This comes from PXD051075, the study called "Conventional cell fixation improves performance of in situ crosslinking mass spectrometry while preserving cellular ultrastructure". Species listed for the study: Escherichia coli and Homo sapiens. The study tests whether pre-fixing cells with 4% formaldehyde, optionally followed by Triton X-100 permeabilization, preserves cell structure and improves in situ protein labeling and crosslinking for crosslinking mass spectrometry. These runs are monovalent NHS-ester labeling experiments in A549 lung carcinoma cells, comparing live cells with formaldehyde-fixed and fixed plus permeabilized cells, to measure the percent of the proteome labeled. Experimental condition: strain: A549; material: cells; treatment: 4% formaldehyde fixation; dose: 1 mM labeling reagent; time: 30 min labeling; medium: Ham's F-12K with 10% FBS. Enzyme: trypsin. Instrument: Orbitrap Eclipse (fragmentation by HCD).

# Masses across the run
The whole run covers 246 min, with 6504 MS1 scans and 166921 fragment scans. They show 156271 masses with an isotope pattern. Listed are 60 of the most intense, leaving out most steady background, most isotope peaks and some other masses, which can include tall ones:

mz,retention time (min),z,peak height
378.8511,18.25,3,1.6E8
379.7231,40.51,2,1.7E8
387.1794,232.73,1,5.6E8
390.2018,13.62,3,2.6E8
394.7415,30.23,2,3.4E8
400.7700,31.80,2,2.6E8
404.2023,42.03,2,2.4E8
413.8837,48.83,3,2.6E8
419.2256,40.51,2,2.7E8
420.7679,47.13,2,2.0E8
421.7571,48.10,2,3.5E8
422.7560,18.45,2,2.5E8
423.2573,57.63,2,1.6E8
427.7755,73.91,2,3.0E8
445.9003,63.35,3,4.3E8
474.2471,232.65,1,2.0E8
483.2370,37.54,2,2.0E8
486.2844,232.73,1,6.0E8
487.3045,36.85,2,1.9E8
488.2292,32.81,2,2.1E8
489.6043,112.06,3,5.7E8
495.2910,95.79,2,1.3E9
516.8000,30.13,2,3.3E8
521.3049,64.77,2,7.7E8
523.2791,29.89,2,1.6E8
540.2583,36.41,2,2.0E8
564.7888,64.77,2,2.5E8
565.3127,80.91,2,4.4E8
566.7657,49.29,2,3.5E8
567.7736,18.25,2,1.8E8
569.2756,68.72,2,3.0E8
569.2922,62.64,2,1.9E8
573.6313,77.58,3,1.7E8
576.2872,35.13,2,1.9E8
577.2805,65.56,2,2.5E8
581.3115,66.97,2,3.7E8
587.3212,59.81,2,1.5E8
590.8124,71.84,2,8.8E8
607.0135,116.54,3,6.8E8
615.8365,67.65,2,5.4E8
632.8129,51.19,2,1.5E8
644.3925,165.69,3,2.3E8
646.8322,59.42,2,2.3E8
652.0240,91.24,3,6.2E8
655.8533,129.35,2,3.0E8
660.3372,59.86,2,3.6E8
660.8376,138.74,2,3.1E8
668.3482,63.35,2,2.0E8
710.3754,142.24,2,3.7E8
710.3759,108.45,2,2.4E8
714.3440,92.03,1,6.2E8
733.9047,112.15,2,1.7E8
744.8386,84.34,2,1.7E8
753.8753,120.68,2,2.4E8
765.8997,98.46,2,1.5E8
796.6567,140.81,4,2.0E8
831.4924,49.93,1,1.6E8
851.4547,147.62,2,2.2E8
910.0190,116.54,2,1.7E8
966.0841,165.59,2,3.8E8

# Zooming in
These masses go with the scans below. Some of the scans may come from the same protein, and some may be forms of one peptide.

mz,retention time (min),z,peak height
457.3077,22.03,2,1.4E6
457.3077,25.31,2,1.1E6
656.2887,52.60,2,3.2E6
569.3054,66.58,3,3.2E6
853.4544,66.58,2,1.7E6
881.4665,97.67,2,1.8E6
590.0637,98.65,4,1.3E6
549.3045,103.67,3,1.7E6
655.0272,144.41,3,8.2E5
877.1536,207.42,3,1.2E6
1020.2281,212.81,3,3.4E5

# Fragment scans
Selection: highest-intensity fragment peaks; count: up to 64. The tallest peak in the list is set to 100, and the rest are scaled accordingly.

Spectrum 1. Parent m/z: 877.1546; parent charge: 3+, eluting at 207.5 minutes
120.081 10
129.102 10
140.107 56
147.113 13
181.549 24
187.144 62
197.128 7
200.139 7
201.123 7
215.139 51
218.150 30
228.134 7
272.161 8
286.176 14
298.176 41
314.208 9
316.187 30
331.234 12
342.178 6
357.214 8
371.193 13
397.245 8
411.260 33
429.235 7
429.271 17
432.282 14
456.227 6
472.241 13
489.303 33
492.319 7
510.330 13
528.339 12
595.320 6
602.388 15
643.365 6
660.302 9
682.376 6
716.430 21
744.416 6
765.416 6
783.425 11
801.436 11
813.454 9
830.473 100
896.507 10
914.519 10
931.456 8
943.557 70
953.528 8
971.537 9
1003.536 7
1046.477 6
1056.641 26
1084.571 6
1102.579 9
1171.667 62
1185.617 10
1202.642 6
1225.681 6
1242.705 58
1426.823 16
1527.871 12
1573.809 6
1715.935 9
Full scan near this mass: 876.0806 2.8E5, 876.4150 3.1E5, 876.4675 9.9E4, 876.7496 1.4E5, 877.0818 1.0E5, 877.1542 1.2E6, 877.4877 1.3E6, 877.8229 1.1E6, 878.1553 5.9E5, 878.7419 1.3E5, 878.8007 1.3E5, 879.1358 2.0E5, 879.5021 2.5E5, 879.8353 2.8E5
Best candidate: TLTIVDTGIGMTK(prop)ADLINNLGTIAK (45%); TLTLVDTGIGMTK(prop)ADLINNLGTIAK (45%)
These differ only by I and L, which have the same mass.
From: Heat shock protein HSP 90-alpha (HSP90AA1, P07900) (or a close relative)
Annotated peaks (top candidate): 147.113 y1, 218.150 y2, 331.234 y3, 432.282 y4, 489.303 y5, 602.388 y6, 716.430 y7, 830.473 y8, 943.557 y9, 1056.641 y10, 1171.667 y11, 1242.705 y12, 1426.823 y13, 1527.871 y14, 1715.935 y16, 215.139 b2, 316.187 b3, 429.271 b4, 528.339 b5, 643.365 b6, 744.416 b7, 801.436 b8, 914.519 b9, 971.537 b10, 1102.579 b11, 1573.809 b15, 129.102 y1-H2O, 200.139 y2-H2O, 201.123 y2-NH3, 314.208 y3-NH3, 813.454 y8-NH3, 1225.681 y12-NH3, 197.128 b2-H2O, 298.176 b3-H2O, 411.260 b4-H2O, 510.330 b5-H2O, 783.425 b8-H2O, 896.507 b9-H2O, 953.528 b10-H2O, 1084.571 b11-H2O, 1185.617 b12-H2O, 187.144 a2, 228.134 int(IN), 272.161 int(TGI), 286.176 int(TK(prop)), 342.178 int(INN), 357.214 int(TK(prop)A), 371.193 int(K(prop)AD), 429.235 int(TIVD), 472.241 int(TK(prop)AD)

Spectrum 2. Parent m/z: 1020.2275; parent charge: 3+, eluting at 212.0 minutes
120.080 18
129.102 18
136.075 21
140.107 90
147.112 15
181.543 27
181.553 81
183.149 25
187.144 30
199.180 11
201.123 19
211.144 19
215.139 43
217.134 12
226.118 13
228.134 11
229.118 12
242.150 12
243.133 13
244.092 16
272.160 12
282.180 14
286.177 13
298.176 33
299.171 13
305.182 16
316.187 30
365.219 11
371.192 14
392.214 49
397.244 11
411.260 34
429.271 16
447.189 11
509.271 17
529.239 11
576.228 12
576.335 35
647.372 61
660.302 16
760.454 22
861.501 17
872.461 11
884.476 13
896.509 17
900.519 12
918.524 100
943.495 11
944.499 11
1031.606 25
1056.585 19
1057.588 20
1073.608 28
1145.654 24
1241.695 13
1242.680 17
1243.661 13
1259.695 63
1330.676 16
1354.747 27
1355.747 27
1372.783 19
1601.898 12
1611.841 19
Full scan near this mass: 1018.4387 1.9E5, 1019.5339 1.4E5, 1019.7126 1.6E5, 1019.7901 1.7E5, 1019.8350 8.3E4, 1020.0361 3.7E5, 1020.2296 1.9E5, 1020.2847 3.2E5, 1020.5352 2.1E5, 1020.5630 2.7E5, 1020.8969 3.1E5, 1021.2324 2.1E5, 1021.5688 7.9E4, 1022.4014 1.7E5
Best candidate: TLTIVDTGIGMTK(prop)ADLINNLGTIAK(prop)SGTK (45%); TLTLVDTGIGMTK(prop)ADLINNLGTIAK(prop)SGTK (45%)
These differ only by I and L, which have the same mass.
From: Heat shock protein HSP 90-alpha (HSP90AA1, P07900) (or a close relative)
Annotated peaks (top candidate): 147.112 y1, 305.182 y3, 392.214 y4, 576.335 y5, 647.372 y6, 760.454 y7, 861.501 y8, 918.524 y9, 1031.606 y10, 1145.654 y11, 1259.695 y12, 1372.783 y13, 215.139 b2, 316.187 b3, 429.271 b4, 129.102 y1-H2O, 900.519 y9-H2O, 1241.695 y12-H2O, 1355.747 y13-NH3, 298.176 b3-H2O, 411.260 b4-H2O, 896.509 b9-H2O, 187.144 a2, 201.123 int(DL-CO), 228.134 int(IN), 229.118 int(DL), 272.160 int(K(prop)S), 286.177 int(TK(prop)), 371.192 int(K(prop)AD)

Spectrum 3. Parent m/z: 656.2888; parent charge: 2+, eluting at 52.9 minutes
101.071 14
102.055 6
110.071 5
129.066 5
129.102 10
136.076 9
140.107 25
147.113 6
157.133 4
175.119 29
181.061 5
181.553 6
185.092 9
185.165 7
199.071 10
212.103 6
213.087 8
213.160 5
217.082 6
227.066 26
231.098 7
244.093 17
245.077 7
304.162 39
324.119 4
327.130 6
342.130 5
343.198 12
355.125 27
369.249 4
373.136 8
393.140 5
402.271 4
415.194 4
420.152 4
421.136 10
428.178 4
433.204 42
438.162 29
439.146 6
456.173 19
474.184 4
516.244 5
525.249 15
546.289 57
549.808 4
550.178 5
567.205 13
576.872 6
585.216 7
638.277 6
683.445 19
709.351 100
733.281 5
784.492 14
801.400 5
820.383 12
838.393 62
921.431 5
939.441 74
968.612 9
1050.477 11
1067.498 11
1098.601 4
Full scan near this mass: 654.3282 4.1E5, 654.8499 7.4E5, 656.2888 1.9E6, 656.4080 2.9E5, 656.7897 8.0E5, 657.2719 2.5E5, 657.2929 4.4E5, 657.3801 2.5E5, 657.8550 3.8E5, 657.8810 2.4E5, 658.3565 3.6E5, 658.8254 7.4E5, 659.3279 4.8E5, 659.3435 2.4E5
Best candidate: EDQTEYLEER (99%)
From: Heat shock protein HSP 90-alpha (HSP90AA1, P07900) (or a close relative)
Annotated peaks: 175.119 y1, 304.162 y2, 433.204 y3, 546.289 y4, 709.351 y5, 838.393 y6, 939.441 y7, 1067.498 y8, 245.077 b2, 373.136 b3, 474.184 b4, 415.194 y3-H2O, 820.383 y6-H2O, 921.431 y7-H2O, 1050.477 y8-NH3, 525.249 y8-H2O²⁺, 227.066 b2-H2O, 355.125 b3-H2O, 456.173 b4-H2O, 585.216 b5-H2O, 102.055 a1, 217.082 a2, 213.087 int(TE-H2O), 231.098 int(TE), 244.093 int(DQ), 101.071 Imm-Q, 136.076 Imm-Y

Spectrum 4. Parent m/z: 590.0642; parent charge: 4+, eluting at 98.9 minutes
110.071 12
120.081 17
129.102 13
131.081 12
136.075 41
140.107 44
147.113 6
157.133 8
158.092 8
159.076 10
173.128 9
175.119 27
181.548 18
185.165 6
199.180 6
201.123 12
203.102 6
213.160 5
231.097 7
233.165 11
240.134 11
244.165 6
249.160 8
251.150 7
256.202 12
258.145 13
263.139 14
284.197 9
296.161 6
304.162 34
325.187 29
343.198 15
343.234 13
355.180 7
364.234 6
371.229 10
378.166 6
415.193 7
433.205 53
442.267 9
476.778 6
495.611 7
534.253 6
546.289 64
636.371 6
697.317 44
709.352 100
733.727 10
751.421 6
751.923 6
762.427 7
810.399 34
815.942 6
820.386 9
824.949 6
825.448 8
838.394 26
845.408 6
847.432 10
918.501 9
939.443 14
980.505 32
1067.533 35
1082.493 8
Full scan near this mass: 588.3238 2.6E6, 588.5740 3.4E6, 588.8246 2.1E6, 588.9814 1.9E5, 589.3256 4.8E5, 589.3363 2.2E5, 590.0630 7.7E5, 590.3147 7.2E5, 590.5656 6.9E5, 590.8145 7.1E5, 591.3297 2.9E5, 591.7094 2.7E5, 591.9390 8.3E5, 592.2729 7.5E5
Compared with scan 3, this peptide measures about 1045.66 Da heavier. Shared peaks include scan 3's y1, y2, y3, y4, y5, y6 and y7.
Best candidate: GTK(prop)VILHLKEDQTEYLEER (90%)
From: Heat shock protein HSP 90-alpha (HSP90AA1, P07900) (or a close relative)
Annotated peaks: 175.119 y1, 304.162 y2, 433.205 y3, 546.289 y4, 709.352 y5, 355.180 y5²⁺, 838.394 y6, 939.443 y7, 534.253 y8²⁺, 845.408 y13²⁺, 733.727 y17³⁺, 159.076 b2, 343.198 b3, 442.267 b4, 824.949 b14²⁺, 158.092 y1-NH3, 415.193 y3-H2O, 820.386 y6-H2O, 325.187 b3-H2O, 751.421 b13-H2O²⁺, 815.942 b14-H2O²⁺, 131.081 a2, 185.165 int(VI-CO), 203.102 int(TE-CO), 213.160 int(VI), 231.097 int(TE), 240.134 int(KE-H2O), 251.150 int(LH), 256.202 int(K(prop)V-CO), 258.145 int(KE), 284.197 int(K(prop)V), 364.234 int(ILH), 371.229 int(LKE), 110.071 Imm-H, 136.075 Imm-Y, 751.923 b13-H2O²⁺ M+1, 825.448 b14²⁺ M+1

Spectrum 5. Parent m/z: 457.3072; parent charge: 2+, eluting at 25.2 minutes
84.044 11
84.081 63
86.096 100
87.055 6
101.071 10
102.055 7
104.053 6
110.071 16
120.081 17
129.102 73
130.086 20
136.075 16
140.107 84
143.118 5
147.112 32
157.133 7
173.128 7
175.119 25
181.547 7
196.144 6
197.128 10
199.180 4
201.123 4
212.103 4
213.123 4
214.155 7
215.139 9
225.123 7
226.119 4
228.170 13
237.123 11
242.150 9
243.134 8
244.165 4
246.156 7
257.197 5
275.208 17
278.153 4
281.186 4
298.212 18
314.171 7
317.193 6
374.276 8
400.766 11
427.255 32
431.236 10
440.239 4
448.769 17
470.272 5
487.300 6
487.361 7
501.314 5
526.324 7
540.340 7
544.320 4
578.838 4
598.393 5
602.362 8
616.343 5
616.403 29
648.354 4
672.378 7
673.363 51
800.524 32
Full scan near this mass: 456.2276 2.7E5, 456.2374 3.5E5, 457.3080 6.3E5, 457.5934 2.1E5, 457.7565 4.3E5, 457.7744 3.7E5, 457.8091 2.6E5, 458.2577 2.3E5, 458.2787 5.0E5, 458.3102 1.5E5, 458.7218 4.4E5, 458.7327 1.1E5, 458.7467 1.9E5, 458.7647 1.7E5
Best candidate: IK(prop)EIVKK (90%)
From: Heat shock protein HSP 90-alpha (HSP90AA1, P07900) (or a close relative)
Annotated peaks: 147.112 y1, 275.208 y2, 374.276 y3, 487.361 y4, 616.403 y5, 800.524 y6, 400.766 y6²⁺, 298.212 b2, 427.255 b3, 540.340 b4, 129.102 y1-H2O, 130.086 y1-NH3, 257.197 y2-H2O, 598.393 y5-H2O, 281.186 b2-NH3, 526.324 int(K(prop)EIV), 84.044 Imm-E-H2O, 84.081 Imm-K-NH3, 86.096 Imm-L/I, 102.055 Imm-E

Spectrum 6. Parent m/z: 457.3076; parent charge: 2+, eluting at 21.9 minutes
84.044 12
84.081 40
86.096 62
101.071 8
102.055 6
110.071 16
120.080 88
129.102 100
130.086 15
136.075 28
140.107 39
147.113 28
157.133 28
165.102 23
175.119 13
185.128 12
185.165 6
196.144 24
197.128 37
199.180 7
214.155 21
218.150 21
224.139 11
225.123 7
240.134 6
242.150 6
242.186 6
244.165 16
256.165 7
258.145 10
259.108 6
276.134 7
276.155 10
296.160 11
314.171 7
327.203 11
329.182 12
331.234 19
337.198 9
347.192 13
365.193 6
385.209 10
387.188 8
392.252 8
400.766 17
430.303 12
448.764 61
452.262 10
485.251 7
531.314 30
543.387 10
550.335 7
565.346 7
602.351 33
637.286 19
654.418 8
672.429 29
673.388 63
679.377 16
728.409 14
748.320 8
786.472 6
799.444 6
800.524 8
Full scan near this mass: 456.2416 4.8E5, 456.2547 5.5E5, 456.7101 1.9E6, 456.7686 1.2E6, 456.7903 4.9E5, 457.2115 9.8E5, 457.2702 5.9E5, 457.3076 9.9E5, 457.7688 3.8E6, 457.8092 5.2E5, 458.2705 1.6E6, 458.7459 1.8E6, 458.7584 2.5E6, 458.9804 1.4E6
The same precursor as scan 5, but 3 min earlier. A modification may sit on another residue here, which would move the fragments between the two sites. Shared peaks include scan 5's y1, y6 and y6²⁺.
Best candidate: IKEIVK(prop)K (90%)
From: Heat shock protein HSP 90-alpha (HSP90AA1, P07900) (or a close relative)
Annotated peaks: 147.113 y1, 331.234 y2, 430.303 y3, 543.387 y4, 672.429 y5, 800.524 y6, 400.766 y6²⁺, 242.186 b2, 129.102 y1-H2O, 130.086 y1-NH3, 654.418 y5-H2O, 392.252 y6-NH3²⁺, 84.044 Imm-E-H2O, 84.081 Imm-K-NH3, 86.096 Imm-L/I, 102.055 Imm-E

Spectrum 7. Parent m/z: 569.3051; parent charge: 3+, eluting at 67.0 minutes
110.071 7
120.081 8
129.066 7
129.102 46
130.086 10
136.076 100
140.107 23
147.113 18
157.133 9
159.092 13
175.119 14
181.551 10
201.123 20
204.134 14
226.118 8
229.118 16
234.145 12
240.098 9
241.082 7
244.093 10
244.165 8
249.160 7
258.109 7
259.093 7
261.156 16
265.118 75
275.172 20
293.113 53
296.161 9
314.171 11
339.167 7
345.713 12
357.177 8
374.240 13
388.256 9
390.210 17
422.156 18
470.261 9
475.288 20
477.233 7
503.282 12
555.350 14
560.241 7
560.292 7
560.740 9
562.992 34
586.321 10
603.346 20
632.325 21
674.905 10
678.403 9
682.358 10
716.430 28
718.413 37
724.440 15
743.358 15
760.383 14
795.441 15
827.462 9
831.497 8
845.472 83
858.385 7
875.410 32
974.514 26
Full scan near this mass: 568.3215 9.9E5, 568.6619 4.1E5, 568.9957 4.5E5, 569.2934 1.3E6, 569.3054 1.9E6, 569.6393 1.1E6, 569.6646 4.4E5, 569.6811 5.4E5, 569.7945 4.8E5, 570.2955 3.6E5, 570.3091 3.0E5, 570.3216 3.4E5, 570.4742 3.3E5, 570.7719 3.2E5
Best candidate: IKEK(prop)YIDQEELNK (85%)
From: Heat shock protein HSP 90-alpha (HSP90AA1, P07900) (or a close relative)
Annotated peaks: 147.113 y1, 261.156 y2, 374.240 y3, 503.282 y4, 632.325 y5, 760.383 y6, 875.410 y7, 555.350 b4, 718.413 b5, 831.497 b6, 129.102 y1-H2O, 130.086 y1-NH3, 743.358 y6-NH3, 858.385 y7-NH3, 357.177 int(IDQ), 477.233 int(EK(prop)Y), 136.076 Imm-Y

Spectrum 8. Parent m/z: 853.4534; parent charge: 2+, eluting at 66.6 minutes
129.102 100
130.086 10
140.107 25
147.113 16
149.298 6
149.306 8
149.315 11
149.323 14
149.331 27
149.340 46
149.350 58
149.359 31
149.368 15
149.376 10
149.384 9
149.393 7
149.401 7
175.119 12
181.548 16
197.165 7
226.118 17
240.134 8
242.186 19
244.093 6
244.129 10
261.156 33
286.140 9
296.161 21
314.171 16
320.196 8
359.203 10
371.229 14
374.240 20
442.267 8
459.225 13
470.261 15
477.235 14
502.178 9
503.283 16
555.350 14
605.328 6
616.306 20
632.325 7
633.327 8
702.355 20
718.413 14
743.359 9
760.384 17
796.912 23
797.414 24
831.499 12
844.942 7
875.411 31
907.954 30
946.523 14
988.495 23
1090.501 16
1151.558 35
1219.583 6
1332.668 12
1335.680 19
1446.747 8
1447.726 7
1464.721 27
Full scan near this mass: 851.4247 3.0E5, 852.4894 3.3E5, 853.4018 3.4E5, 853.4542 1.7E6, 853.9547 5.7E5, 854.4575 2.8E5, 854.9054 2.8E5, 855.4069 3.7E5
The same neutral mass as scan 7, at another charge and at about the same time. Recurring here: scan 7's b6, y1, y2, y3, y4, y5, y6 and y7.
Best candidate: IKEK(prop)YIDQEELNK (90%)
From: Heat shock protein HSP 90-alpha (HSP90AA1, P07900) (or a close relative)
Annotated peaks: 147.113 y1, 261.156 y2, 374.240 y3, 503.283 y4, 632.325 y5, 760.384 y6, 875.411 y7, 988.495 y8, 1151.558 y9, 1335.680 y10, 1464.721 y11, 796.912 y12²⁺, 242.186 b2, 371.229 b3, 555.350 b4, 718.413 b5, 831.499 b6, 946.523 b7, 1332.668 b10, 129.102 y1-H2O, 130.086 y1-NH3, 244.129 y2-NH3, 743.359 y6-NH3, 844.942 p-NH3²⁺, 442.267 int(KEK(prop)), 459.225 int(EK(prop)Y-H2O), 477.235 int(EK(prop)Y), 502.178 int(DQEE), 605.328 int(KEK(prop)Y), 797.414 y12²⁺ M+1

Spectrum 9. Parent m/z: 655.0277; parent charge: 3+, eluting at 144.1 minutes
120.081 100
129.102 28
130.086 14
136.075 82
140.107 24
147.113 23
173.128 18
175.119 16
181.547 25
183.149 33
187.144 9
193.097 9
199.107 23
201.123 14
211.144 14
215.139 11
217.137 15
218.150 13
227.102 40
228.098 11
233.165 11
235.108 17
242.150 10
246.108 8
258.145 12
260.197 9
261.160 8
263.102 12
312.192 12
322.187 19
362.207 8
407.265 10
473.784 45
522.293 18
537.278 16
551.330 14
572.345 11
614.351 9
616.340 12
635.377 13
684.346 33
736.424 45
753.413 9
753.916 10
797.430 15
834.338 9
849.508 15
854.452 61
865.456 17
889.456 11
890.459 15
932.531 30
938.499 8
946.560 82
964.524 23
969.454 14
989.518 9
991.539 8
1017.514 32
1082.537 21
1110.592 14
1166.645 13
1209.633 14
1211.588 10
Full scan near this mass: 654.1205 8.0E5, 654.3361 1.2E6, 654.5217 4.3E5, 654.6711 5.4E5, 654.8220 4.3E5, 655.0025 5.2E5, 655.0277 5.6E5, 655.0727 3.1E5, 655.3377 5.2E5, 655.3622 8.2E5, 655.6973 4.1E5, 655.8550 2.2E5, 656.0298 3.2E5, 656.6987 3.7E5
Best candidate: K(prop)HSQFIGYPITLFVEK (90%)
From: Heat shock protein HSP 90-alpha (HSP90AA1, P07900) (or a close relative)
Annotated peaks: 147.113 y1, 522.293 y4, 635.377 y5, 736.424 y6, 849.508 y7, 946.560 y8, 473.784 y8²⁺, 1166.645 y10, 322.187 b2, 537.278 b4, 684.346 b5, 797.430 b6, 854.452 b7, 1017.514 b8, 129.102 y1-H2O, 130.086 y1-NH3, 258.145 y2-H2O, 1209.633 b10-H2O, 989.518 a8, 183.149 int(PI-CO), 187.144 int(IT-CO), 211.144 int(PI), 215.139 int(IT), 233.165 int(FI-CO), 261.160 int(FI), 312.192 int(PIT), 362.207 int(TLF), 572.345 int(PITLF), 120.081 Imm-F, 136.075 Imm-Y

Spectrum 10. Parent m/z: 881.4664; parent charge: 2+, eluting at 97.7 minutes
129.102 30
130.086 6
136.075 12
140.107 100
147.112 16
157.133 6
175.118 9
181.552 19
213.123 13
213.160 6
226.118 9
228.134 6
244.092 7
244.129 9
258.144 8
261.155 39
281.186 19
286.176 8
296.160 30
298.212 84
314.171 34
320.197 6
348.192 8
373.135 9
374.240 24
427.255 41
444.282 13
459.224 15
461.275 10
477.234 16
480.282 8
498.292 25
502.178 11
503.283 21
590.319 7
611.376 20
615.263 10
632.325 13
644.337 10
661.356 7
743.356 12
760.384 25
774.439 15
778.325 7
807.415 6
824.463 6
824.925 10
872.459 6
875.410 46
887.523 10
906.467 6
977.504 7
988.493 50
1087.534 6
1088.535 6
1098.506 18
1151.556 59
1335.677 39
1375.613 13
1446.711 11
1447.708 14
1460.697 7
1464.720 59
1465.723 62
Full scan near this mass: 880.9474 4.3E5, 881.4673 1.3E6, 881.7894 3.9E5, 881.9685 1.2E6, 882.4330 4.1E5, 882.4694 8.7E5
Against scan 7, the neutral mass is about 56.02 Da heavier. The peaks in common include scan 7's y1, y2, y3, y4, y5, y6 and y7. Shifted by that mass: scan 7's b4 to 611.376, b5 to 774.439, b6 to 887.523.
Best candidate: IK(prop)EK(prop)YIDQEELNK (90%)
From: Heat shock protein HSP 90-alpha (HSP90AA1, P07900) (or a close relative)
Annotated peaks: 147.112 y1, 261.155 y2, 374.240 y3, 503.283 y4, 632.325 y5, 760.384 y6, 875.410 y7, 988.493 y8, 1151.556 y9, 1335.677 y10, 1464.720 y11, 824.925 y12²⁺, 298.212 b2, 427.255 b3, 611.376 b4, 774.439 b5, 887.523 b6, 129.102 y1-H2O, 130.086 y1-NH3, 244.129 y2-NH3, 743.356 y6-NH3, 1446.711 y11-H2O, 281.186 b2-NH3, 872.459 p-H2O²⁺, 228.134 int(LN), 244.092 int(DQ), 286.176 int(K(prop)E-CO), 296.160 int(K(prop)E-H2O), 314.171 int(K(prop)E), 320.197 int(K(prop)Y-CO), 348.192 int(K(prop)Y), 373.135 int(DQE), 459.224 int(EK(prop)Y-H2O), 461.275 int(K(prop)YI), 477.234 int(EK(prop)Y), 480.282 int(K(prop)EK(prop)-H2O), 498.292 int(K(prop)EK(prop)), 502.178 int(DQEE), 590.319 int(EK(prop)YI), 661.356 int(K(prop)EK(prop)Y), 136.075 Imm-Y, 1447.708 y11-H2O M+1, 1465.723 y11 M+1

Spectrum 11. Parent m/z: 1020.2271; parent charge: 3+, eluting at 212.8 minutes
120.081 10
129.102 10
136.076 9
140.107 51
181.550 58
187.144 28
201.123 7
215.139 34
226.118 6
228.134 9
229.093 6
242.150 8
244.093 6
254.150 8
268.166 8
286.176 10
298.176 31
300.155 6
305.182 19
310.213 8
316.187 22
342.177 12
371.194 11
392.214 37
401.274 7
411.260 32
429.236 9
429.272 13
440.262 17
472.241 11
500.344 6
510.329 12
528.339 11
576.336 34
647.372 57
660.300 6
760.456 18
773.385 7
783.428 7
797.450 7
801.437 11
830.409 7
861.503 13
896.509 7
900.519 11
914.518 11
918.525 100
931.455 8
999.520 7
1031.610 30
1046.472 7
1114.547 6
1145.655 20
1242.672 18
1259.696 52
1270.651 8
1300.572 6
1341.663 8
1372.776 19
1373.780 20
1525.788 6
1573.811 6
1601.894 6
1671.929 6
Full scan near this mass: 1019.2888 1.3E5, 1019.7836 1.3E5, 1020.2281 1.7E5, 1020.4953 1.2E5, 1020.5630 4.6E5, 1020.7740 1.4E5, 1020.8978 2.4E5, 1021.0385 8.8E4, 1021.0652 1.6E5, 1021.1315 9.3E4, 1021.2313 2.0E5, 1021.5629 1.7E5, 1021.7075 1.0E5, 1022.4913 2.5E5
Best candidate: TLTIVDTGIGMTK(prop)ADLINNLGTIAK(prop)SGTK (45%); TLTLVDTGIGMTK(prop)ADLINNLGTIAK(prop)SGTK (45%)
These differ only by I and L, which have the same mass.
From: Heat shock protein HSP 90-alpha (HSP90AA1, P07900) (or a close relative)
Annotated peaks (top candidate): 305.182 y3, 392.214 y4, 576.336 y5, 647.372 y6, 760.456 y7, 861.503 y8, 918.525 y9, 1031.610 y10, 1145.655 y11, 1259.696 y12, 1372.776 y13, 1671.929 y16, 215.139 b2, 316.187 b3, 429.272 b4, 528.339 b5, 801.437 b8, 914.518 b9, 1573.811 b15, 129.102 y1-H2O, 900.519 y9-H2O, 1242.672 y12-NH3, 298.176 b3-H2O, 411.260 b4-H2O, 510.329 b5-H2O, 783.428 b8-H2O, 896.509 b9-H2O, 187.144 a2, 401.274 a4, 500.344 a5, 228.134 int(IN), 229.093 int(NN), 268.166 int(TK(prop)-H2O), 286.176 int(TK(prop)), 300.155 int(ADL), 342.177 int(INN), 371.194 int(K(prop)AD), 429.236 int(TIVD), 472.241 int(TK(prop)AD), 1373.780 y13 M+1

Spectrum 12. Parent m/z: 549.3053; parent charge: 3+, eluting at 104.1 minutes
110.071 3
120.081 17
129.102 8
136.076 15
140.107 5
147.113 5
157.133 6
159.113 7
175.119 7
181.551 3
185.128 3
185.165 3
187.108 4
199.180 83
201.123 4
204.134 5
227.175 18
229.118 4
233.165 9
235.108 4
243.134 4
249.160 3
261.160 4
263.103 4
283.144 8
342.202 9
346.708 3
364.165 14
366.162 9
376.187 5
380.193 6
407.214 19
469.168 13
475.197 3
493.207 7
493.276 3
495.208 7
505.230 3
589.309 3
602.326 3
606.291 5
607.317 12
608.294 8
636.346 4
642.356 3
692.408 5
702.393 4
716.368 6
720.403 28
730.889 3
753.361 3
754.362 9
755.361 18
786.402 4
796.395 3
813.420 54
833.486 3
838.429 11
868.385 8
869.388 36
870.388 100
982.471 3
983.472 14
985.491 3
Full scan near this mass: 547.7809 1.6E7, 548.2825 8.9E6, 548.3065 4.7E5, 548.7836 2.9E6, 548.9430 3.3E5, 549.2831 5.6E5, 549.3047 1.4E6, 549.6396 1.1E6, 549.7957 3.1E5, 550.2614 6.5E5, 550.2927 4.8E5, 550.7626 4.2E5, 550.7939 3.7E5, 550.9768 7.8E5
Best candidate: ELHINLIPNK(prop)QDR (90%)
From: Heat shock protein HSP 90-alpha (HSP90AA1, P07900)
Annotated peaks: 175.119 y1, 602.326 y4, 716.368 y5, 813.420 y6, 407.214 y6²⁺, 702.393 y11²⁺, 243.134 b2, 380.193 b3, 493.276 b4, 607.317 b5, 720.403 b6, 833.486 b7, 796.395 y6-NH3, 589.309 b5-H2O, 692.408 a6, 110.071 Imm-H

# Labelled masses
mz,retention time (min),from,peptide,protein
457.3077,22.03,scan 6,IKEIVK(prop)K,HSP90AA1 (or a close relative)
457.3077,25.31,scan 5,IK(prop)EIVKK,HSP90AA1 (or a close relative)
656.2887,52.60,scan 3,EDQTEYLEER,HSP90AA1 (or a close relative)
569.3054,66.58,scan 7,IKEK(prop)YIDQEELNK,HSP90AA1 (or a close relative)
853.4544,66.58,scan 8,IKEK(prop)YIDQEELNK,HSP90AA1 (or a close relative)
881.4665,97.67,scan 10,IK(prop)EK(prop)YIDQEELNK,HSP90AA1 (or a close relative)
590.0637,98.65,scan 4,GTK(prop)VILHLKEDQTEYLEER,HSP90AA1 (or a close relative)
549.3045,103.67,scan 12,ELHINLIPNK(prop)QDR,HSP90AA1
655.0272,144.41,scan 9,K(prop)HSQFIGYPITLFVEK,HSP90AA1 (or a close relative)
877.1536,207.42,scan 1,TLTIVDTGIGMTK(prop)ADLINNLGTIAK (I or L uncertain),HSP90AA1 (or a close relative)
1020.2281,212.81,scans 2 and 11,TLTIVDTGIGMTK(prop)ADLINNLGTIAK(prop)SGTK (I or L uncertain),HSP90AA1 (or a close relative)

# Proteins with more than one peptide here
- Scans 1, 2, 3, 4, 5, 6, 7, 8, 9, 10, 11 and 12: 8 peptides of Heat shock protein HSP 90-alpha (HSP90AA1, P07900). These scans cover residues 75-116, 183-201, 203-224 and 280-292 of its 732 residues. 7 of the peptides could also come from a close relative.